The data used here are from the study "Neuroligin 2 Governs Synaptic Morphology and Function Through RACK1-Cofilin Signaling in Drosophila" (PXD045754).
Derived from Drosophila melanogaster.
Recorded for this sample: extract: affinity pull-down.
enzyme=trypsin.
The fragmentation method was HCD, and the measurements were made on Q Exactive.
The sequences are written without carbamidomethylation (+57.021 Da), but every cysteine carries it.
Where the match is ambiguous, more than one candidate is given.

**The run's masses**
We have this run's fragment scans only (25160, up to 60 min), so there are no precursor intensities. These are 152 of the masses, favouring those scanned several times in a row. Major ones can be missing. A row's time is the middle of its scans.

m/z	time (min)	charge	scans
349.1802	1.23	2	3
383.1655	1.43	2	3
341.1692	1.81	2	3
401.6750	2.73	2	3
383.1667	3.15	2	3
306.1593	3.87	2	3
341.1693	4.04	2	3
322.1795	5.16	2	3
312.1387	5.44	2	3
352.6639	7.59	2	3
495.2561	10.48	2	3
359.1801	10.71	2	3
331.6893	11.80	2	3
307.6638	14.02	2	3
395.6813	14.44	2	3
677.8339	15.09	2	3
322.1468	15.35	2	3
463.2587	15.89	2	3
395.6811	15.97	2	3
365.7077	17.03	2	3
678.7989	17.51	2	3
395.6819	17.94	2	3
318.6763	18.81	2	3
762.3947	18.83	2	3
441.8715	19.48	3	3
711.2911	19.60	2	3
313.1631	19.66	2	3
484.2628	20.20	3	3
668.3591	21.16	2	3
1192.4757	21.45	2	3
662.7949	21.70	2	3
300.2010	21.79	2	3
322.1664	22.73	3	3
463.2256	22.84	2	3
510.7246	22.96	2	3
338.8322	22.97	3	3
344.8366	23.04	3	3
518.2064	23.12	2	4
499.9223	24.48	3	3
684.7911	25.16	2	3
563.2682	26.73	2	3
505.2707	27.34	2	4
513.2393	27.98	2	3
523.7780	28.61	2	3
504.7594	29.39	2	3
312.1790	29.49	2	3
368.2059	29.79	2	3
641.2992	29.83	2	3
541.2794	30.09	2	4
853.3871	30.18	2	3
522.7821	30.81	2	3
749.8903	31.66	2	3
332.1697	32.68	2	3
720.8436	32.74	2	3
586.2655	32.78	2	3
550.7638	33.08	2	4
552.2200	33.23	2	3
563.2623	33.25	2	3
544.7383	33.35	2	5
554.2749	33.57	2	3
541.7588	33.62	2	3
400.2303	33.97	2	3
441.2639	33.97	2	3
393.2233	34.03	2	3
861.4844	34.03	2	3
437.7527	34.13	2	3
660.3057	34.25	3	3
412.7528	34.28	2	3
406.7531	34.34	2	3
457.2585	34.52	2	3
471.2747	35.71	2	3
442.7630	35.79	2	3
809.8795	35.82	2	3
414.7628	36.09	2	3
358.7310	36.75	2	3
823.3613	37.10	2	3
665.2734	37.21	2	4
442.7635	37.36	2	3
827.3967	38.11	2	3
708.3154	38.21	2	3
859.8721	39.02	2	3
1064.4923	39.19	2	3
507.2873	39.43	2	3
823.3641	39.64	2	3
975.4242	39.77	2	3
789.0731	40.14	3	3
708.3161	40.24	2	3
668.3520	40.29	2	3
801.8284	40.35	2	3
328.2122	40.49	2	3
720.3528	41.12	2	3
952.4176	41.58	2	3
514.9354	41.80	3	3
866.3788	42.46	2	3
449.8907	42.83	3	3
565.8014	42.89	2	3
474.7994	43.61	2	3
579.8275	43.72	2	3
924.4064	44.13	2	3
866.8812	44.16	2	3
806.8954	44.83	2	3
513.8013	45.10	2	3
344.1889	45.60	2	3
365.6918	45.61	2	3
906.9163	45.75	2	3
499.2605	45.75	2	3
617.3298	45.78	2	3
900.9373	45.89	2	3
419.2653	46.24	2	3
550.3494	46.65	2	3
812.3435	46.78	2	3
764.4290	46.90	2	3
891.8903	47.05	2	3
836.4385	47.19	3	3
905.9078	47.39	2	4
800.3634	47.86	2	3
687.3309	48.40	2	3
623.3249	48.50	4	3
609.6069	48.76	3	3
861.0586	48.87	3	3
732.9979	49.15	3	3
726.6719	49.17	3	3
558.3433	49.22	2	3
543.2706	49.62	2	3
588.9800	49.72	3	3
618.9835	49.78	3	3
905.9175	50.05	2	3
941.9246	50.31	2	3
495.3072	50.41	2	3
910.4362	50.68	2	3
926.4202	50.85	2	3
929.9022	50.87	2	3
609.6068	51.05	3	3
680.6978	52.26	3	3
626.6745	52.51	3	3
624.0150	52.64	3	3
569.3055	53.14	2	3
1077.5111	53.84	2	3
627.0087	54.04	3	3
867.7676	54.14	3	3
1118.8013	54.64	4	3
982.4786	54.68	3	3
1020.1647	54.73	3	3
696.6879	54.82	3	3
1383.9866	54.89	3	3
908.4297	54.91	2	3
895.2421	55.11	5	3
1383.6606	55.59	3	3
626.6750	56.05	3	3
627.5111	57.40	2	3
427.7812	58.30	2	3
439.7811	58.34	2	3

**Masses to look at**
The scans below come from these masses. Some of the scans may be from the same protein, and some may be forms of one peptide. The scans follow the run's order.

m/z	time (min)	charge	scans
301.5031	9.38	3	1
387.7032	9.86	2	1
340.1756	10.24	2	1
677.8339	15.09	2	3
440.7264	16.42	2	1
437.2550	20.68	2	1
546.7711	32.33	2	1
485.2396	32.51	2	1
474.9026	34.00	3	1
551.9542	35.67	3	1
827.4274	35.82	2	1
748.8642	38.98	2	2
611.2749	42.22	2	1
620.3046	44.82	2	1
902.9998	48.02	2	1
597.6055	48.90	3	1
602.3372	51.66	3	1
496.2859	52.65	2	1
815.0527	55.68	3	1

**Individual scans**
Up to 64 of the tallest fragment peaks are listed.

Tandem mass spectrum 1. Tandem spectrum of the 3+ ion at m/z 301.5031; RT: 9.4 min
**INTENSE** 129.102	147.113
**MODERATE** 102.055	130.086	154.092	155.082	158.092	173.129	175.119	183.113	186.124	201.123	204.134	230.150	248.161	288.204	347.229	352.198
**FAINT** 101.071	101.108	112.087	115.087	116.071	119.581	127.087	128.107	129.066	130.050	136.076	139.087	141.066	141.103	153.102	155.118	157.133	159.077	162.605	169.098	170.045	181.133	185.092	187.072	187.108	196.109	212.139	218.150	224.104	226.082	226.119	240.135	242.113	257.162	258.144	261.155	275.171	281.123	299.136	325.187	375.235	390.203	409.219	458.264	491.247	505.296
Interpreted peaks:
m/z 101.108: a(1)
m/z 102.055: immonium E
m/z 116.071: y(2)-NH3++
m/z 129.102: y(1)-H2O
m/z 130.086: y(1)-NH3
m/z 147.113: y(1)
m/z 169.098: b(2)-NH3
m/z 186.124: b(2)
m/z 224.104: int(GPS-H2O)
m/z 230.150: y(2)-H2O
m/z 242.113: int(GPS)
m/z 248.161: y(2)
m/z 258.144: y(5)-H2O++
m/z 299.136: int(GPSG)
m/z 347.229: y(3)
m/z 352.198: b(4)-H2O
m/z 409.219: b(5)-H2O
m/z 458.264: y(4)-H2O
What it could be:
1. KGPSGEVTK [high]
From: Glycogen debranching enzyme (CG9485-RB, C7LAB1)

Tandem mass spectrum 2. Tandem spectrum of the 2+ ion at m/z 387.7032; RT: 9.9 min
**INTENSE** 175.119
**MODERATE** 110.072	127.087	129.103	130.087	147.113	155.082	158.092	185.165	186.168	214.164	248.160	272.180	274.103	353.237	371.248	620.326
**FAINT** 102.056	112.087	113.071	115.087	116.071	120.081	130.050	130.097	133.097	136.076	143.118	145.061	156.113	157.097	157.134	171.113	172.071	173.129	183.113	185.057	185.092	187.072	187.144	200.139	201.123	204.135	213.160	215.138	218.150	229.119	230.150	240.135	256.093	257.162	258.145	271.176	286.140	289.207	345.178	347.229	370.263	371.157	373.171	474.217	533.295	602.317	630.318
Relative to scan 1, this peptide measures about 128.10 Da lighter. Shared peaks include that scan's y(1), y(2) and y(3).
Interpreted peaks:
m/z 102.056: immonium E
m/z 127.087: a(2)
m/z 129.103: y(1)-H2O
m/z 130.087: y(1)-NH3
m/z 147.113: y(1)
m/z 155.082: b(2)
m/z 230.150: y(2)-H2O
m/z 248.160: y(2)
m/z 256.093: int(SGE-H2O)
m/z 258.145: y(5)-H2O++
m/z 274.103: int(SGE)
m/z 286.140: int(GEV)
m/z 347.229: y(3)
m/z 371.157: int(PSGE)
m/z 373.171: int(SGEV)
m/z 533.295: y(5)
m/z 602.317: y(6)-H2O
m/z 620.326: y(6)
What it could be:
1. GPSGEVTK [high]
From: Glycogen debranching enzyme (CG9485-RB, C7LAB1)

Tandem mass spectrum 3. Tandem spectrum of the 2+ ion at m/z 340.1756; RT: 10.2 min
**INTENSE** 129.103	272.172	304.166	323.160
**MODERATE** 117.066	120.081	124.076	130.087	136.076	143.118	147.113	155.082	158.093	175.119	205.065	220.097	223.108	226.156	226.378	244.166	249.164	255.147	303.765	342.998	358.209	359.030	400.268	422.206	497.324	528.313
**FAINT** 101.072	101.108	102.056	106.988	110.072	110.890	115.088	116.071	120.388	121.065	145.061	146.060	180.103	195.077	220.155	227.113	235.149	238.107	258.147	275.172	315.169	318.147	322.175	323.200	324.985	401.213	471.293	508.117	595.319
Interpreted peaks:
m/z 101.108: immonium K
m/z 117.066: a(2)
m/z 129.103: y(1)-H2O
m/z 130.087: y(1)-NH3
m/z 145.061: b(2)
m/z 147.113: y(1)
m/z 258.147: b(3)
m/z 275.172: y(3)
m/z 358.209: y(4)-CH4SO
m/z 422.206: y(4)
m/z 471.293: y(5)-CH4SO
m/z 528.313: y(6)-CH4SO
What it could be:
1. SGIM[Oxidation]GAK [fairly high]
From: Glycogen debranching enzyme (CG9485-RB, C7LAB1)

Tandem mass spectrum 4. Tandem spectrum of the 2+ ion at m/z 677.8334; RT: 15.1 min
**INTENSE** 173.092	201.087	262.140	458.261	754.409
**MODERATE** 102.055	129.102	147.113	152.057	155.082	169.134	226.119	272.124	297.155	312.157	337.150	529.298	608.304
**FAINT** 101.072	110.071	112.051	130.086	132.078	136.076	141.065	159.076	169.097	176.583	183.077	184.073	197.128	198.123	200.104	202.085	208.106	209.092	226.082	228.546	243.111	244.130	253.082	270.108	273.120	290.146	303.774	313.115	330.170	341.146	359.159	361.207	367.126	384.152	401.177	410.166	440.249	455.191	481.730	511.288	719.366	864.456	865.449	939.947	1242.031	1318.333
Interpreted peaks:
m/z 101.072: immonium Q
m/z 102.055: immonium E
m/z 129.102: y(1)-H2O
m/z 130.086: y(1)-NH3
m/z 141.065: int(AS-H2O)
m/z 147.113: y(1)
m/z 159.076: int(AS)
m/z 169.097: int(AP)
m/z 169.134: int(PV-CO)
m/z 173.092: a(2)
m/z 183.077: b(2)-H2O
m/z 197.128: int(PV)
m/z 198.123: int(QP-CO)
m/z 200.104: int(QA)
m/z 201.087: b(2)
m/z 226.119: int(QP)
m/z 243.111: int(NQ)
m/z 244.130: a(3)
m/z 262.140: y(2)
m/z 272.124: b(3)
m/z 273.120: int(ASN)
m/z 297.155: int(PQA)
m/z 312.157: int(PVD)
m/z 341.146: b(4)-H2O
m/z 359.159: b(4)
m/z 361.207: y(3)
m/z 401.177: int(ASNQ)
m/z 440.249: y(4)-H2O
m/z 455.191: b(5)-H2O
m/z 458.261: y(4)
m/z 511.288: y(5)-H2O
m/z 529.298: y(5)
m/z 608.304: int(PQAPVD)
m/z 754.409: y(7)
m/z 864.456: y(8)-H2O
m/z 865.449: y(8)-NH3
What it could be:
1. AEASNQPQAPVDK [high]
From: Cuticular protein 72Ec (Cpr72Ec, Q9VV46)

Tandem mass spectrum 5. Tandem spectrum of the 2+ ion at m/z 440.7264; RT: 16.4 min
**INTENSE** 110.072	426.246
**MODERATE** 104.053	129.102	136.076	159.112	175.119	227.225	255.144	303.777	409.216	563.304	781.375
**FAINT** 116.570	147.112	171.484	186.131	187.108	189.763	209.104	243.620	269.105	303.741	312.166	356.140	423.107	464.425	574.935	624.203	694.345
Interpreted peaks:
m/z 104.053: immonium M
m/z 110.072: immonium H
m/z 159.112: a(2)
m/z 175.119: y(1)
m/z 187.108: b(2)
m/z 255.144: y(2)-NH3
m/z 269.105: int(MH)
m/z 312.166: y(3)-NH3
m/z 356.140: int(SMH)
m/z 409.216: y(4)-NH3
m/z 426.246: y(4)
m/z 563.304: y(5)
m/z 694.345: y(6)
m/z 781.375: y(7)
What it could be:
1. VSMHPGPR [high]
From: Glycogen debranching enzyme (CG9485-RB, C7LAB1)

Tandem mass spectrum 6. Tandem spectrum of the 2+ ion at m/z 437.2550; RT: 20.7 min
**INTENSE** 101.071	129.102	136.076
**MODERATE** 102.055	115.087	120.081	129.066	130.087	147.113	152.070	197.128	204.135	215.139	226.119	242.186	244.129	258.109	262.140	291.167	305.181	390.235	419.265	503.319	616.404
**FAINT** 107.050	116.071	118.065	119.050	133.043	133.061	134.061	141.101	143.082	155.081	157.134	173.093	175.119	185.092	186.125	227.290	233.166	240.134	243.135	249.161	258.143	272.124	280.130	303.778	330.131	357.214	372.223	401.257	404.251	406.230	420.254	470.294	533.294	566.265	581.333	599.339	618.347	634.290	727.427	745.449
Interpreted peaks:
m/z 101.071: a(2)
m/z 102.055: immonium E
m/z 129.066: b(2)
m/z 129.102: y(1)-H2O
m/z 130.087: y(1)-NH3
m/z 147.113: y(1)
m/z 244.129: y(2)-H2O
m/z 258.109: b(3)
m/z 262.140: y(2)
m/z 357.214: int(LKD)
m/z 372.223: y(3)-H2O
m/z 390.235: y(3)
m/z 470.294: int(ILKD)
m/z 503.319: y(4)
m/z 616.404: y(5)
m/z 745.449: y(6)
What it could be:
1. GAEILKDK [high]
From: Glycogen debranching enzyme (CG9485-RB, C7LAB1)

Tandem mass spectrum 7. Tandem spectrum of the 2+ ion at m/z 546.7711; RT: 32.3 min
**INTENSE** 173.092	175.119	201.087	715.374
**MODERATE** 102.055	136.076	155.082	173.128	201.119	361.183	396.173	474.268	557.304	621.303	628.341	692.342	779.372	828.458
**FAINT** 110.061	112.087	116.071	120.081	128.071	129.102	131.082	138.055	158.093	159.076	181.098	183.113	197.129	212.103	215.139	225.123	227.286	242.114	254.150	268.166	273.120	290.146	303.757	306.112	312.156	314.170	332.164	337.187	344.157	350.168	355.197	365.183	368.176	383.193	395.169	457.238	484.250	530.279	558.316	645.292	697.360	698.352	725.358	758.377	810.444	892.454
Interpreted peaks:
m/z 102.055: immonium E
m/z 112.087: immonium R-NH3
m/z 131.082: int(SA-CO)
m/z 158.093: y(1)-NH3
m/z 159.076: int(SA)
m/z 173.092: a(2)
m/z 175.119: y(1)
m/z 201.087: b(2)
m/z 273.120: y(2)-NH3
m/z 290.146: y(2)
m/z 306.112: int(SAM[Oxidation])
m/z 314.170: b(3)
m/z 332.164: int(AM[Oxidation]L)
m/z 344.157: y(3)-NH3
m/z 361.183: y(3)
m/z 383.193: b(4)-H2O
m/z 457.238: y(4)-NH3
m/z 474.268: y(4)
m/z 557.304: y(5)-CH4SO
m/z 621.303: y(5)
m/z 628.341: y(6)-CH4SO
m/z 692.342: y(6)
m/z 715.374: y(7)-CH4SO
m/z 779.372: y(7)
m/z 828.458: y(8)-CH4SO
m/z 892.454: y(8)
What it could be:
1. AELSAM[Oxidation]LADR [high]
From: Cuticular protein 72Ec (Cpr72Ec, Q9VV46)

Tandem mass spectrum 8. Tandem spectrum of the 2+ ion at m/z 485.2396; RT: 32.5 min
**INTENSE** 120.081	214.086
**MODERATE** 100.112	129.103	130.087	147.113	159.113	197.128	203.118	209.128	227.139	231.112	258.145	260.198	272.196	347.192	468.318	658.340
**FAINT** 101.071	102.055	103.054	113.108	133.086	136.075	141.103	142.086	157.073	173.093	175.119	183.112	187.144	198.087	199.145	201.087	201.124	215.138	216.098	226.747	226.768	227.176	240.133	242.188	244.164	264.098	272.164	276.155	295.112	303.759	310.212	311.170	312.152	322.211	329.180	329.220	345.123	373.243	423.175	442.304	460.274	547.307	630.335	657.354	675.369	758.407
Interpreted peaks:
m/z 101.071: immonium Q
m/z 102.055: immonium E
m/z 120.081: immonium F
m/z 129.103: y(1)-H2O
m/z 130.087: y(1)-NH3
m/z 147.113: y(1)
m/z 231.112: b(2)-CH4SO
m/z 258.145: y(2)-H2O
m/z 276.155: y(2)
m/z 295.112: b(2)
m/z 329.180: y(3)-H2O
m/z 347.192: y(3)
m/z 423.175: b(3)
m/z 460.274: y(4)
m/z 547.307: y(5)
m/z 657.354: y(6)-H2O
m/z 658.340: y(6)-NH3
m/z 675.369: y(6)
m/z 758.407: y(7)-CH4SO
What it could be:
1. FM[Oxidation]QSLAEK [high]
From: Glycogen debranching enzyme (CG9485-RB, C7LAB1)

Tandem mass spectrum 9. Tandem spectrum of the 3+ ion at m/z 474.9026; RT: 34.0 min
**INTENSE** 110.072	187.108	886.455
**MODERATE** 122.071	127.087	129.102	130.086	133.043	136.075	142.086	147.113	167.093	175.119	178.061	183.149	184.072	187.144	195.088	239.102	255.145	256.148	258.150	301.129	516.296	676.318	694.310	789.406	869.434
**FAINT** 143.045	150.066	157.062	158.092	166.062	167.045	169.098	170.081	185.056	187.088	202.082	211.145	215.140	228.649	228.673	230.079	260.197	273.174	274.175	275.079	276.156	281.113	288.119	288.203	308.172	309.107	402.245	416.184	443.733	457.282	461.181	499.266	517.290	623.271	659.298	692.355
Interpreted peaks:
m/z 110.072: immonium H
m/z 133.043: immonium C(cam)
m/z 158.092: y(1)-NH3
m/z 175.119: y(1)
m/z 202.082: a(2)
m/z 230.079: b(2)
m/z 288.203: y(2)
m/z 308.172: int(LGH)
m/z 402.245: y(3)
m/z 443.733: y(7)++
m/z 499.266: y(4)-NH3
m/z 516.296: y(4)
m/z 659.298: y(5)-NH3
m/z 676.318: y(5)
m/z 789.406: y(6)
m/z 869.434: y(7)-NH3
m/z 886.455: y(7)
What it could be:
1. NDLGHPLCNNLR [high]
From: Glycogen debranching enzyme (CG9485-RB, C7LAB1)

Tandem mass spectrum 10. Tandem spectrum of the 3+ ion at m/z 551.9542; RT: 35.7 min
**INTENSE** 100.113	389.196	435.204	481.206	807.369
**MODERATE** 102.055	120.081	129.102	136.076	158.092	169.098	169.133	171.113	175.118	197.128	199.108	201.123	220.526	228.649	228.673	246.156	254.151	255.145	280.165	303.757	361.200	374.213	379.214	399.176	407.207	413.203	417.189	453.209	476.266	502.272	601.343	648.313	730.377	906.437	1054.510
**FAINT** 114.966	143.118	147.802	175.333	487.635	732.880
Interpreted peaks:
m/z 102.055: immonium E
m/z 158.092: y(1)-NH3
m/z 169.098: b(2)
m/z 175.118: y(1)
m/z 246.156: y(2)
m/z 374.213: y(3)
m/z 502.272: y(4)
m/z 601.343: y(5)
m/z 730.377: y(6)
What it could be:
1. APLPVTDTEEVQQAR [high]
From: Cuticular protein 72Ec (Cpr72Ec, Q9VV46)

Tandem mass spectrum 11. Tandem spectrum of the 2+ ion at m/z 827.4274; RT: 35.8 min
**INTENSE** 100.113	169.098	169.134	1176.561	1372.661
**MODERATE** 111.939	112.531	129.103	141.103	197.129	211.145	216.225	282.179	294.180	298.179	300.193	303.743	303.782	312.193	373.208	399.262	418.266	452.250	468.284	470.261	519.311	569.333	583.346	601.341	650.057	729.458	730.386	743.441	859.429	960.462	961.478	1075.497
The same neutral mass as scan 10, in a different charge state and at about the same time. Shared peaks include that scan's b(2), y(5) and y(6).
Interpreted peaks:
m/z 141.103: a(2)
m/z 169.098: b(2)
m/z 282.179: b(3)
m/z 601.341: y(5)
m/z 730.386: y(6)
m/z 859.429: y(7)
m/z 960.462: y(8)
m/z 1075.497: y(9)
m/z 1176.561: y(10)
m/z 1372.661: y(12)
What it could be:
1. APLPVTDTEEVQQAR [high]
From: Cuticular protein 72Ec (Cpr72Ec, Q9VV46)

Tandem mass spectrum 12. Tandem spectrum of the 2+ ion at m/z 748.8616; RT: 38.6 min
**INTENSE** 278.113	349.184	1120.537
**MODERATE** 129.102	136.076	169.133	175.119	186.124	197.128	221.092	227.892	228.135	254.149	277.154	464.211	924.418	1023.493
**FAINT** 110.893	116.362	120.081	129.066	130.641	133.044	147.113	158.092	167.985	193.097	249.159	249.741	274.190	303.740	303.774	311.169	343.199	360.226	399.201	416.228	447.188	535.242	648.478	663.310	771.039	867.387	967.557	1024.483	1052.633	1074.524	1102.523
Interpreted peaks:
m/z 120.081: immonium F
m/z 136.076: immonium Y
m/z 158.092: y(1)-NH3
m/z 169.133: int(VP-CO)
m/z 175.119: y(1)
m/z 193.097: a(2)
m/z 197.128: int(VP)
m/z 221.092: b(2)
m/z 254.149: int(GVP)
m/z 278.113: b(3)
m/z 311.169: int(GGVP)
m/z 349.184: y(3)
m/z 447.188: y(4)-NH3
m/z 464.211: y(4)
m/z 535.242: y(5)
m/z 663.310: y(6)
m/z 867.387: y(8)
m/z 924.418: y(9)
m/z 1023.493: y(10)
m/z 1102.523: y(11)-H2O
m/z 1120.537: y(11)
What it could be:
1. YGGVPVGGFQAN[Deamidated]SSR [high]
From: Glycogen debranching enzyme (CG9485-RB, C7LAB1)

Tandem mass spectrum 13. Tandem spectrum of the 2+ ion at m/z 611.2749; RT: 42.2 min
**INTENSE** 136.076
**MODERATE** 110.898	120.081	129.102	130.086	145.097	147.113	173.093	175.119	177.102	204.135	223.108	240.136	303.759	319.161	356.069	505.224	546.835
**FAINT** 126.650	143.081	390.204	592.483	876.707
Interpreted peaks:
m/z 120.081: immonium F
m/z 129.102: y(1)-H2O
m/z 130.086: y(1)-NH3
m/z 136.076: immonium Y
m/z 147.113: y(1)
m/z 177.102: a(2)
m/z 204.135: y(2)
m/z 319.161: y(3)
m/z 505.224: y(5)
What it could be:
1. GFYSYVDADGK [high]
From: Cuticular protein 72Ec (Cpr72Ec, Q9VV46)

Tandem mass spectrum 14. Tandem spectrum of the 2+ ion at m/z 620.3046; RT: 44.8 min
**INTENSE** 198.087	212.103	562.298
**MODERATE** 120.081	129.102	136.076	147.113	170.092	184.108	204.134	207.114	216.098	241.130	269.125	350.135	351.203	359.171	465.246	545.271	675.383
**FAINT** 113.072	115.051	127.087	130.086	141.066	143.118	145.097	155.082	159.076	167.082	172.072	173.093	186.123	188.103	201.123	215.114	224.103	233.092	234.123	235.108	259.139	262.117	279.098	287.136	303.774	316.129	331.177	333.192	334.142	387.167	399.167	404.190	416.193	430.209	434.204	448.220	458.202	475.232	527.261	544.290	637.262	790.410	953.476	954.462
Interpreted peaks:
m/z 115.051: b(2)
m/z 120.081: immonium F
m/z 129.102: y(1)-H2O
m/z 130.086: y(1)-NH3
m/z 136.076: immonium Y
m/z 141.066: int(GT-H2O)
m/z 145.097: int(TA-CO)
m/z 147.113: y(1)
m/z 155.082: int(TA-H2O)
m/z 159.076: int(GT)
m/z 173.093: int(TA)
m/z 184.108: int(PN-CO)
m/z 186.123: y(2)-H2O
m/z 188.103: a(3)
m/z 198.087: b(3)-H2O
m/z 204.134: y(2)
m/z 207.114: int(AY-CO)
m/z 212.103: int(PN)
m/z 216.098: b(3)
m/z 234.123: int(NF-CO)
m/z 235.108: int(AY)
m/z 259.139: a(4)
m/z 262.117: int(NF)
m/z 269.125: b(4)-H2O
m/z 279.098: int(YD)
m/z 287.136: b(4)
m/z 333.192: y(3)-H2O
m/z 350.135: int(AYD)
m/z 351.203: y(3)
m/z 359.171: int(PNF)
m/z 416.193: int(PNFG)
m/z 448.220: y(4)-NH3
m/z 465.246: y(4)
m/z 545.271: y(5)-NH3
m/z 562.298: y(5)
m/z 675.383: y(6)
m/z 790.410: y(7)
m/z 953.476: y(8)
What it could be:
1. GGTAYDIPNFGK [high]
From: Glycogen debranching enzyme (CG9485-RB, C7LAB1)

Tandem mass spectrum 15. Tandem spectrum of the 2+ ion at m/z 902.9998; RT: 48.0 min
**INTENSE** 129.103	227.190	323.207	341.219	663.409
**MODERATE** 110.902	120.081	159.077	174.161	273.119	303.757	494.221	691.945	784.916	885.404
Interpreted peaks:
m/z 120.081: immonium F
m/z 129.103: y(1)-H2O
m/z 159.077: b(2)
m/z 273.119: b(3)
m/z 323.207: y(3)-H2O
m/z 341.219: y(3)
m/z 663.409: y(6)
What it could be:
1. SANLPGFSPALSPPKPPK [low]
From: Glycogen debranching enzyme (CG9485-RB, C7LAB1), if the peptide is right

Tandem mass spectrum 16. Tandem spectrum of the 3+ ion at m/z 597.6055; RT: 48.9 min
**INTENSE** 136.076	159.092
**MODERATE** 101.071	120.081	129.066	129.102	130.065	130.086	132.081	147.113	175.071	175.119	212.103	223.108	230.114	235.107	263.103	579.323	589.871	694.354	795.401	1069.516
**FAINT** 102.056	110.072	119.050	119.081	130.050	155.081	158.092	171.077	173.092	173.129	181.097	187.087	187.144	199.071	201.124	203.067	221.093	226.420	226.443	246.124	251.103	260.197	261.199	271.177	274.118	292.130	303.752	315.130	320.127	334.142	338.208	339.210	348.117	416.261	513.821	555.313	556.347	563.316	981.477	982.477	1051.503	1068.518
Interpreted peaks:
m/z 101.071: immonium Q
m/z 129.066: int(GA)
m/z 136.076: immonium Y
m/z 155.081: int(AT-H2O)
m/z 158.092: y(1)-NH3
m/z 159.092: immonium W
m/z 173.092: int(AT)
m/z 175.071: a(2)
m/z 175.119: y(1)
m/z 203.067: b(2)
m/z 212.103: int(TQ-H2O)
m/z 221.093: int(YG)
m/z 223.108: int(SY-CO)
m/z 230.114: int(TQ)
m/z 246.124: int(SW-CO)
m/z 251.103: int(SY)
m/z 271.177: y(2)-NH3
m/z 274.118: int(SW)
m/z 292.130: int(YQ)
m/z 348.117: b(3)-H2O
m/z 416.261: y(3)
m/z 579.323: y(4)
m/z 694.354: y(5)
m/z 795.401: y(6)
m/z 981.477: y(7)
m/z 1051.503: y(8)-NH3
m/z 1068.518: y(8)
What it could be:
1. DSYGATQSWTDYQLR [high]
From: Glycogen debranching enzyme (CG9485-RB, C7LAB1)

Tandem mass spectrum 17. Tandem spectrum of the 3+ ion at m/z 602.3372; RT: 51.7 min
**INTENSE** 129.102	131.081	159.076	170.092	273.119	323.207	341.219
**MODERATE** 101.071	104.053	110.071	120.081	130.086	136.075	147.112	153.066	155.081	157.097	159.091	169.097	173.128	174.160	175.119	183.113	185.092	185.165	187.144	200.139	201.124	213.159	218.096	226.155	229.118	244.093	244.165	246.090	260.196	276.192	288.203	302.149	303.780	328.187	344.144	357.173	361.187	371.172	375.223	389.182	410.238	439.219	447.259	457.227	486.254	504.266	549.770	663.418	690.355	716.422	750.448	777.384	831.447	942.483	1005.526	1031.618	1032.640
Interpreted peaks:
m/z 120.081: immonium F
m/z 129.102: y(1)-H2O
m/z 130.086: y(1)-NH3
m/z 131.081: a(2)
m/z 147.112: y(1)
m/z 159.076: b(2)
m/z 226.155: y(2)-H2O
m/z 244.165: y(2)
m/z 273.119: b(3)
m/z 302.149: int(PGF)
m/z 323.207: y(3)-H2O
m/z 341.219: y(3)
m/z 389.182: int(PGFS)
m/z 410.238: int(SPPK)
m/z 663.418: y(6)
m/z 750.448: y(7)
m/z 1031.618: y(10)
What it could be:
1. SANLPGFSPALSPPKPPK [high]
From: Glycogen debranching enzyme (CG9485-RB, C7LAB1)

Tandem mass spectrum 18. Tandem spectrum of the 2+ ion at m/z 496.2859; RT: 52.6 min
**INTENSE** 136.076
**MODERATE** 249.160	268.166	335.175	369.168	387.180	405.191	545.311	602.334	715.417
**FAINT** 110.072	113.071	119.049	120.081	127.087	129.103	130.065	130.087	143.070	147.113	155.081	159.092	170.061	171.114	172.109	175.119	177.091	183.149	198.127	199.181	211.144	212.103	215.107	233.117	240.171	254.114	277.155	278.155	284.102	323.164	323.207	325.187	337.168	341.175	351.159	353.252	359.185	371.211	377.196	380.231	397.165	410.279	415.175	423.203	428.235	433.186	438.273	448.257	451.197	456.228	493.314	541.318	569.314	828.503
Interpreted peaks:
m/z 127.087: int(GP-CO)
m/z 129.103: y(1)-H2O
m/z 130.087: y(1)-NH3
m/z 136.076: immonium Y
m/z 147.113: y(1)
m/z 155.081: int(GP)
m/z 171.114: int(LG)
m/z 183.149: int(PL-CO)
m/z 211.144: int(PL)
m/z 249.160: a(2)
m/z 268.166: int(LGP)
m/z 277.155: b(2)
m/z 278.155: y(2)
m/z 325.187: int(GPLG)
m/z 335.175: y(3)
m/z 448.257: y(4)
m/z 545.311: y(5)
m/z 602.334: y(6)
m/z 715.417: y(7)
m/z 828.503: y(8)
What it could be:
1. YLLGPLGMK [high]
From: Glycogen debranching enzyme (CG9485-RB, C7LAB1)

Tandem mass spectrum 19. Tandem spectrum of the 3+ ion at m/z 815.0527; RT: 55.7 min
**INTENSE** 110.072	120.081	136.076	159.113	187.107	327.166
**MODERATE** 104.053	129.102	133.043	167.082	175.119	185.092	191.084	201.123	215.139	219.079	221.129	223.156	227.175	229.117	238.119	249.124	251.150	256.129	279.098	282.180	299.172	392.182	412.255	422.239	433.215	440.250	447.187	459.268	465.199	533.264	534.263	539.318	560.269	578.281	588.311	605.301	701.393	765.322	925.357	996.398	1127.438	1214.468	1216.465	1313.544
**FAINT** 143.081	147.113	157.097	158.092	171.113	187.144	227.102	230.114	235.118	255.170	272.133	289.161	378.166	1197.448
Interpreted peaks:
m/z 104.053: immonium M
m/z 133.043: immonium C(cam)
m/z 136.076: immonium Y
m/z 143.081: int(AA)
m/z 157.097: int(PS-CO)
m/z 158.092: y(1)-NH3
m/z 159.113: a(2)
m/z 167.082: int(PS-H2O)
m/z 175.119: y(1)
m/z 185.092: int(PS)
m/z 187.107: b(2)
m/z 191.084: int(SM-CO)
m/z 201.123: int(DL-CO)
m/z 219.079: int(SM)
m/z 227.175: int(LL)
m/z 229.117: int(DL)
m/z 230.114: int(SAA)
m/z 238.119: int(PSA-H2O)
m/z 256.129: int(PSA)
m/z 272.133: y(2)-NH3
m/z 279.098: int(YD)
m/z 289.161: y(2)
m/z 327.166: int(PSAA)
m/z 378.166: int(VYD)
m/z 392.182: int(YDL)
m/z 433.215: y(4)
m/z 440.250: int(PSAAL)
m/z 447.187: b(4)-H2O
m/z 465.199: b(4)
m/z 534.263: y(5)
m/z 539.318: int(PSAALV)
m/z 560.269: b(5)-H2O
m/z 578.281: b(5)
m/z 605.301: y(6)
m/z 765.322: y(7)
m/z 925.357: y(8)
m/z 996.398: y(9)
m/z 1127.438: y(10)
m/z 1197.448: y(11)-NH3
m/z 1214.468: y(11)
m/z 1313.544: y(12)
What it could be:
1. SVYDLLPSAALVSMACCATGSNR [high]
From: Glycogen debranching enzyme (CG9485-RB, C7LAB1)

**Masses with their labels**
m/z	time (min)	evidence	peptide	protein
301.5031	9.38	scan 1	KGPSGEVTK	Glycogen debranching enzyme (C7LAB1)
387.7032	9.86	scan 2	GPSGEVTK	Glycogen debranching enzyme (C7LAB1)
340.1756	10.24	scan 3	SGIM[Oxidation]GAK	Glycogen debranching enzyme (C7LAB1)
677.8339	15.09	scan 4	AEASNQPQAPVDK	Cpr72Ec
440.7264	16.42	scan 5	VSMHPGPR	Glycogen debranching enzyme (C7LAB1)
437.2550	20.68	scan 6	GAEILKDK	Glycogen debranching enzyme (C7LAB1)
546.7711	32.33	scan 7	AELSAM[Oxidation]LADR	Cpr72Ec
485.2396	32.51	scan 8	FM[Oxidation]QSLAEK	Glycogen debranching enzyme (C7LAB1)
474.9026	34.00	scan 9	NDLGHPLCNNLR	Glycogen debranching enzyme (C7LAB1)
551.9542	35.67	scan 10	APLPVTDTEEVQQAR	Cpr72Ec
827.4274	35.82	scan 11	APLPVTDTEEVQQAR	Cpr72Ec
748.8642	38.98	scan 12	YGGVPVGGFQAN[Deamidated]SSR	Glycogen debranching enzyme (C7LAB1)
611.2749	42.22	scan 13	GFYSYVDADGK	Cpr72Ec
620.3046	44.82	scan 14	GGTAYDIPNFGK	Glycogen debranching enzyme (C7LAB1)
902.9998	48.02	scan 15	SANLPGFSPALSPPKPPK (uncertain)	Glycogen debranching enzyme (C7LAB1), if the peptide is right
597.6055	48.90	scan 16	DSYGATQSWTDYQLR	Glycogen debranching enzyme (C7LAB1)
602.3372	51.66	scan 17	SANLPGFSPALSPPKPPK	Glycogen debranching enzyme (C7LAB1)
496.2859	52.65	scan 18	YLLGPLGMK	Glycogen debranching enzyme (C7LAB1)
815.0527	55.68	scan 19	SVYDLLPSAALVSMACCATGSNR	Glycogen debranching enzyme (C7LAB1)

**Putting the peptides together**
- Scans 1, 2, 3, 5, 6, 8, 9, 12, 14, 16, 17, 18 and 19: 13 peptides of Glycogen debranching enzyme (CG9485-RB, C7LAB1). These scans cover residues 728-742, 768-790, 820-826, 976-983, 1036-1047, 1067-1078, 1169-1186, 1278-1285, 1403-1410, 1421-1429, 1466-1480 and 1509-1517 of its 1640 residues. Scan 15 may belong here too.
- Scans 4, 7, 10, 11 and 13: 4 peptides of Cuticular protein 72Ec (Cpr72Ec, Q9VV46). These scans cover residues 62-72, 88-100, 103-117 and 175-184 of its 429 residues.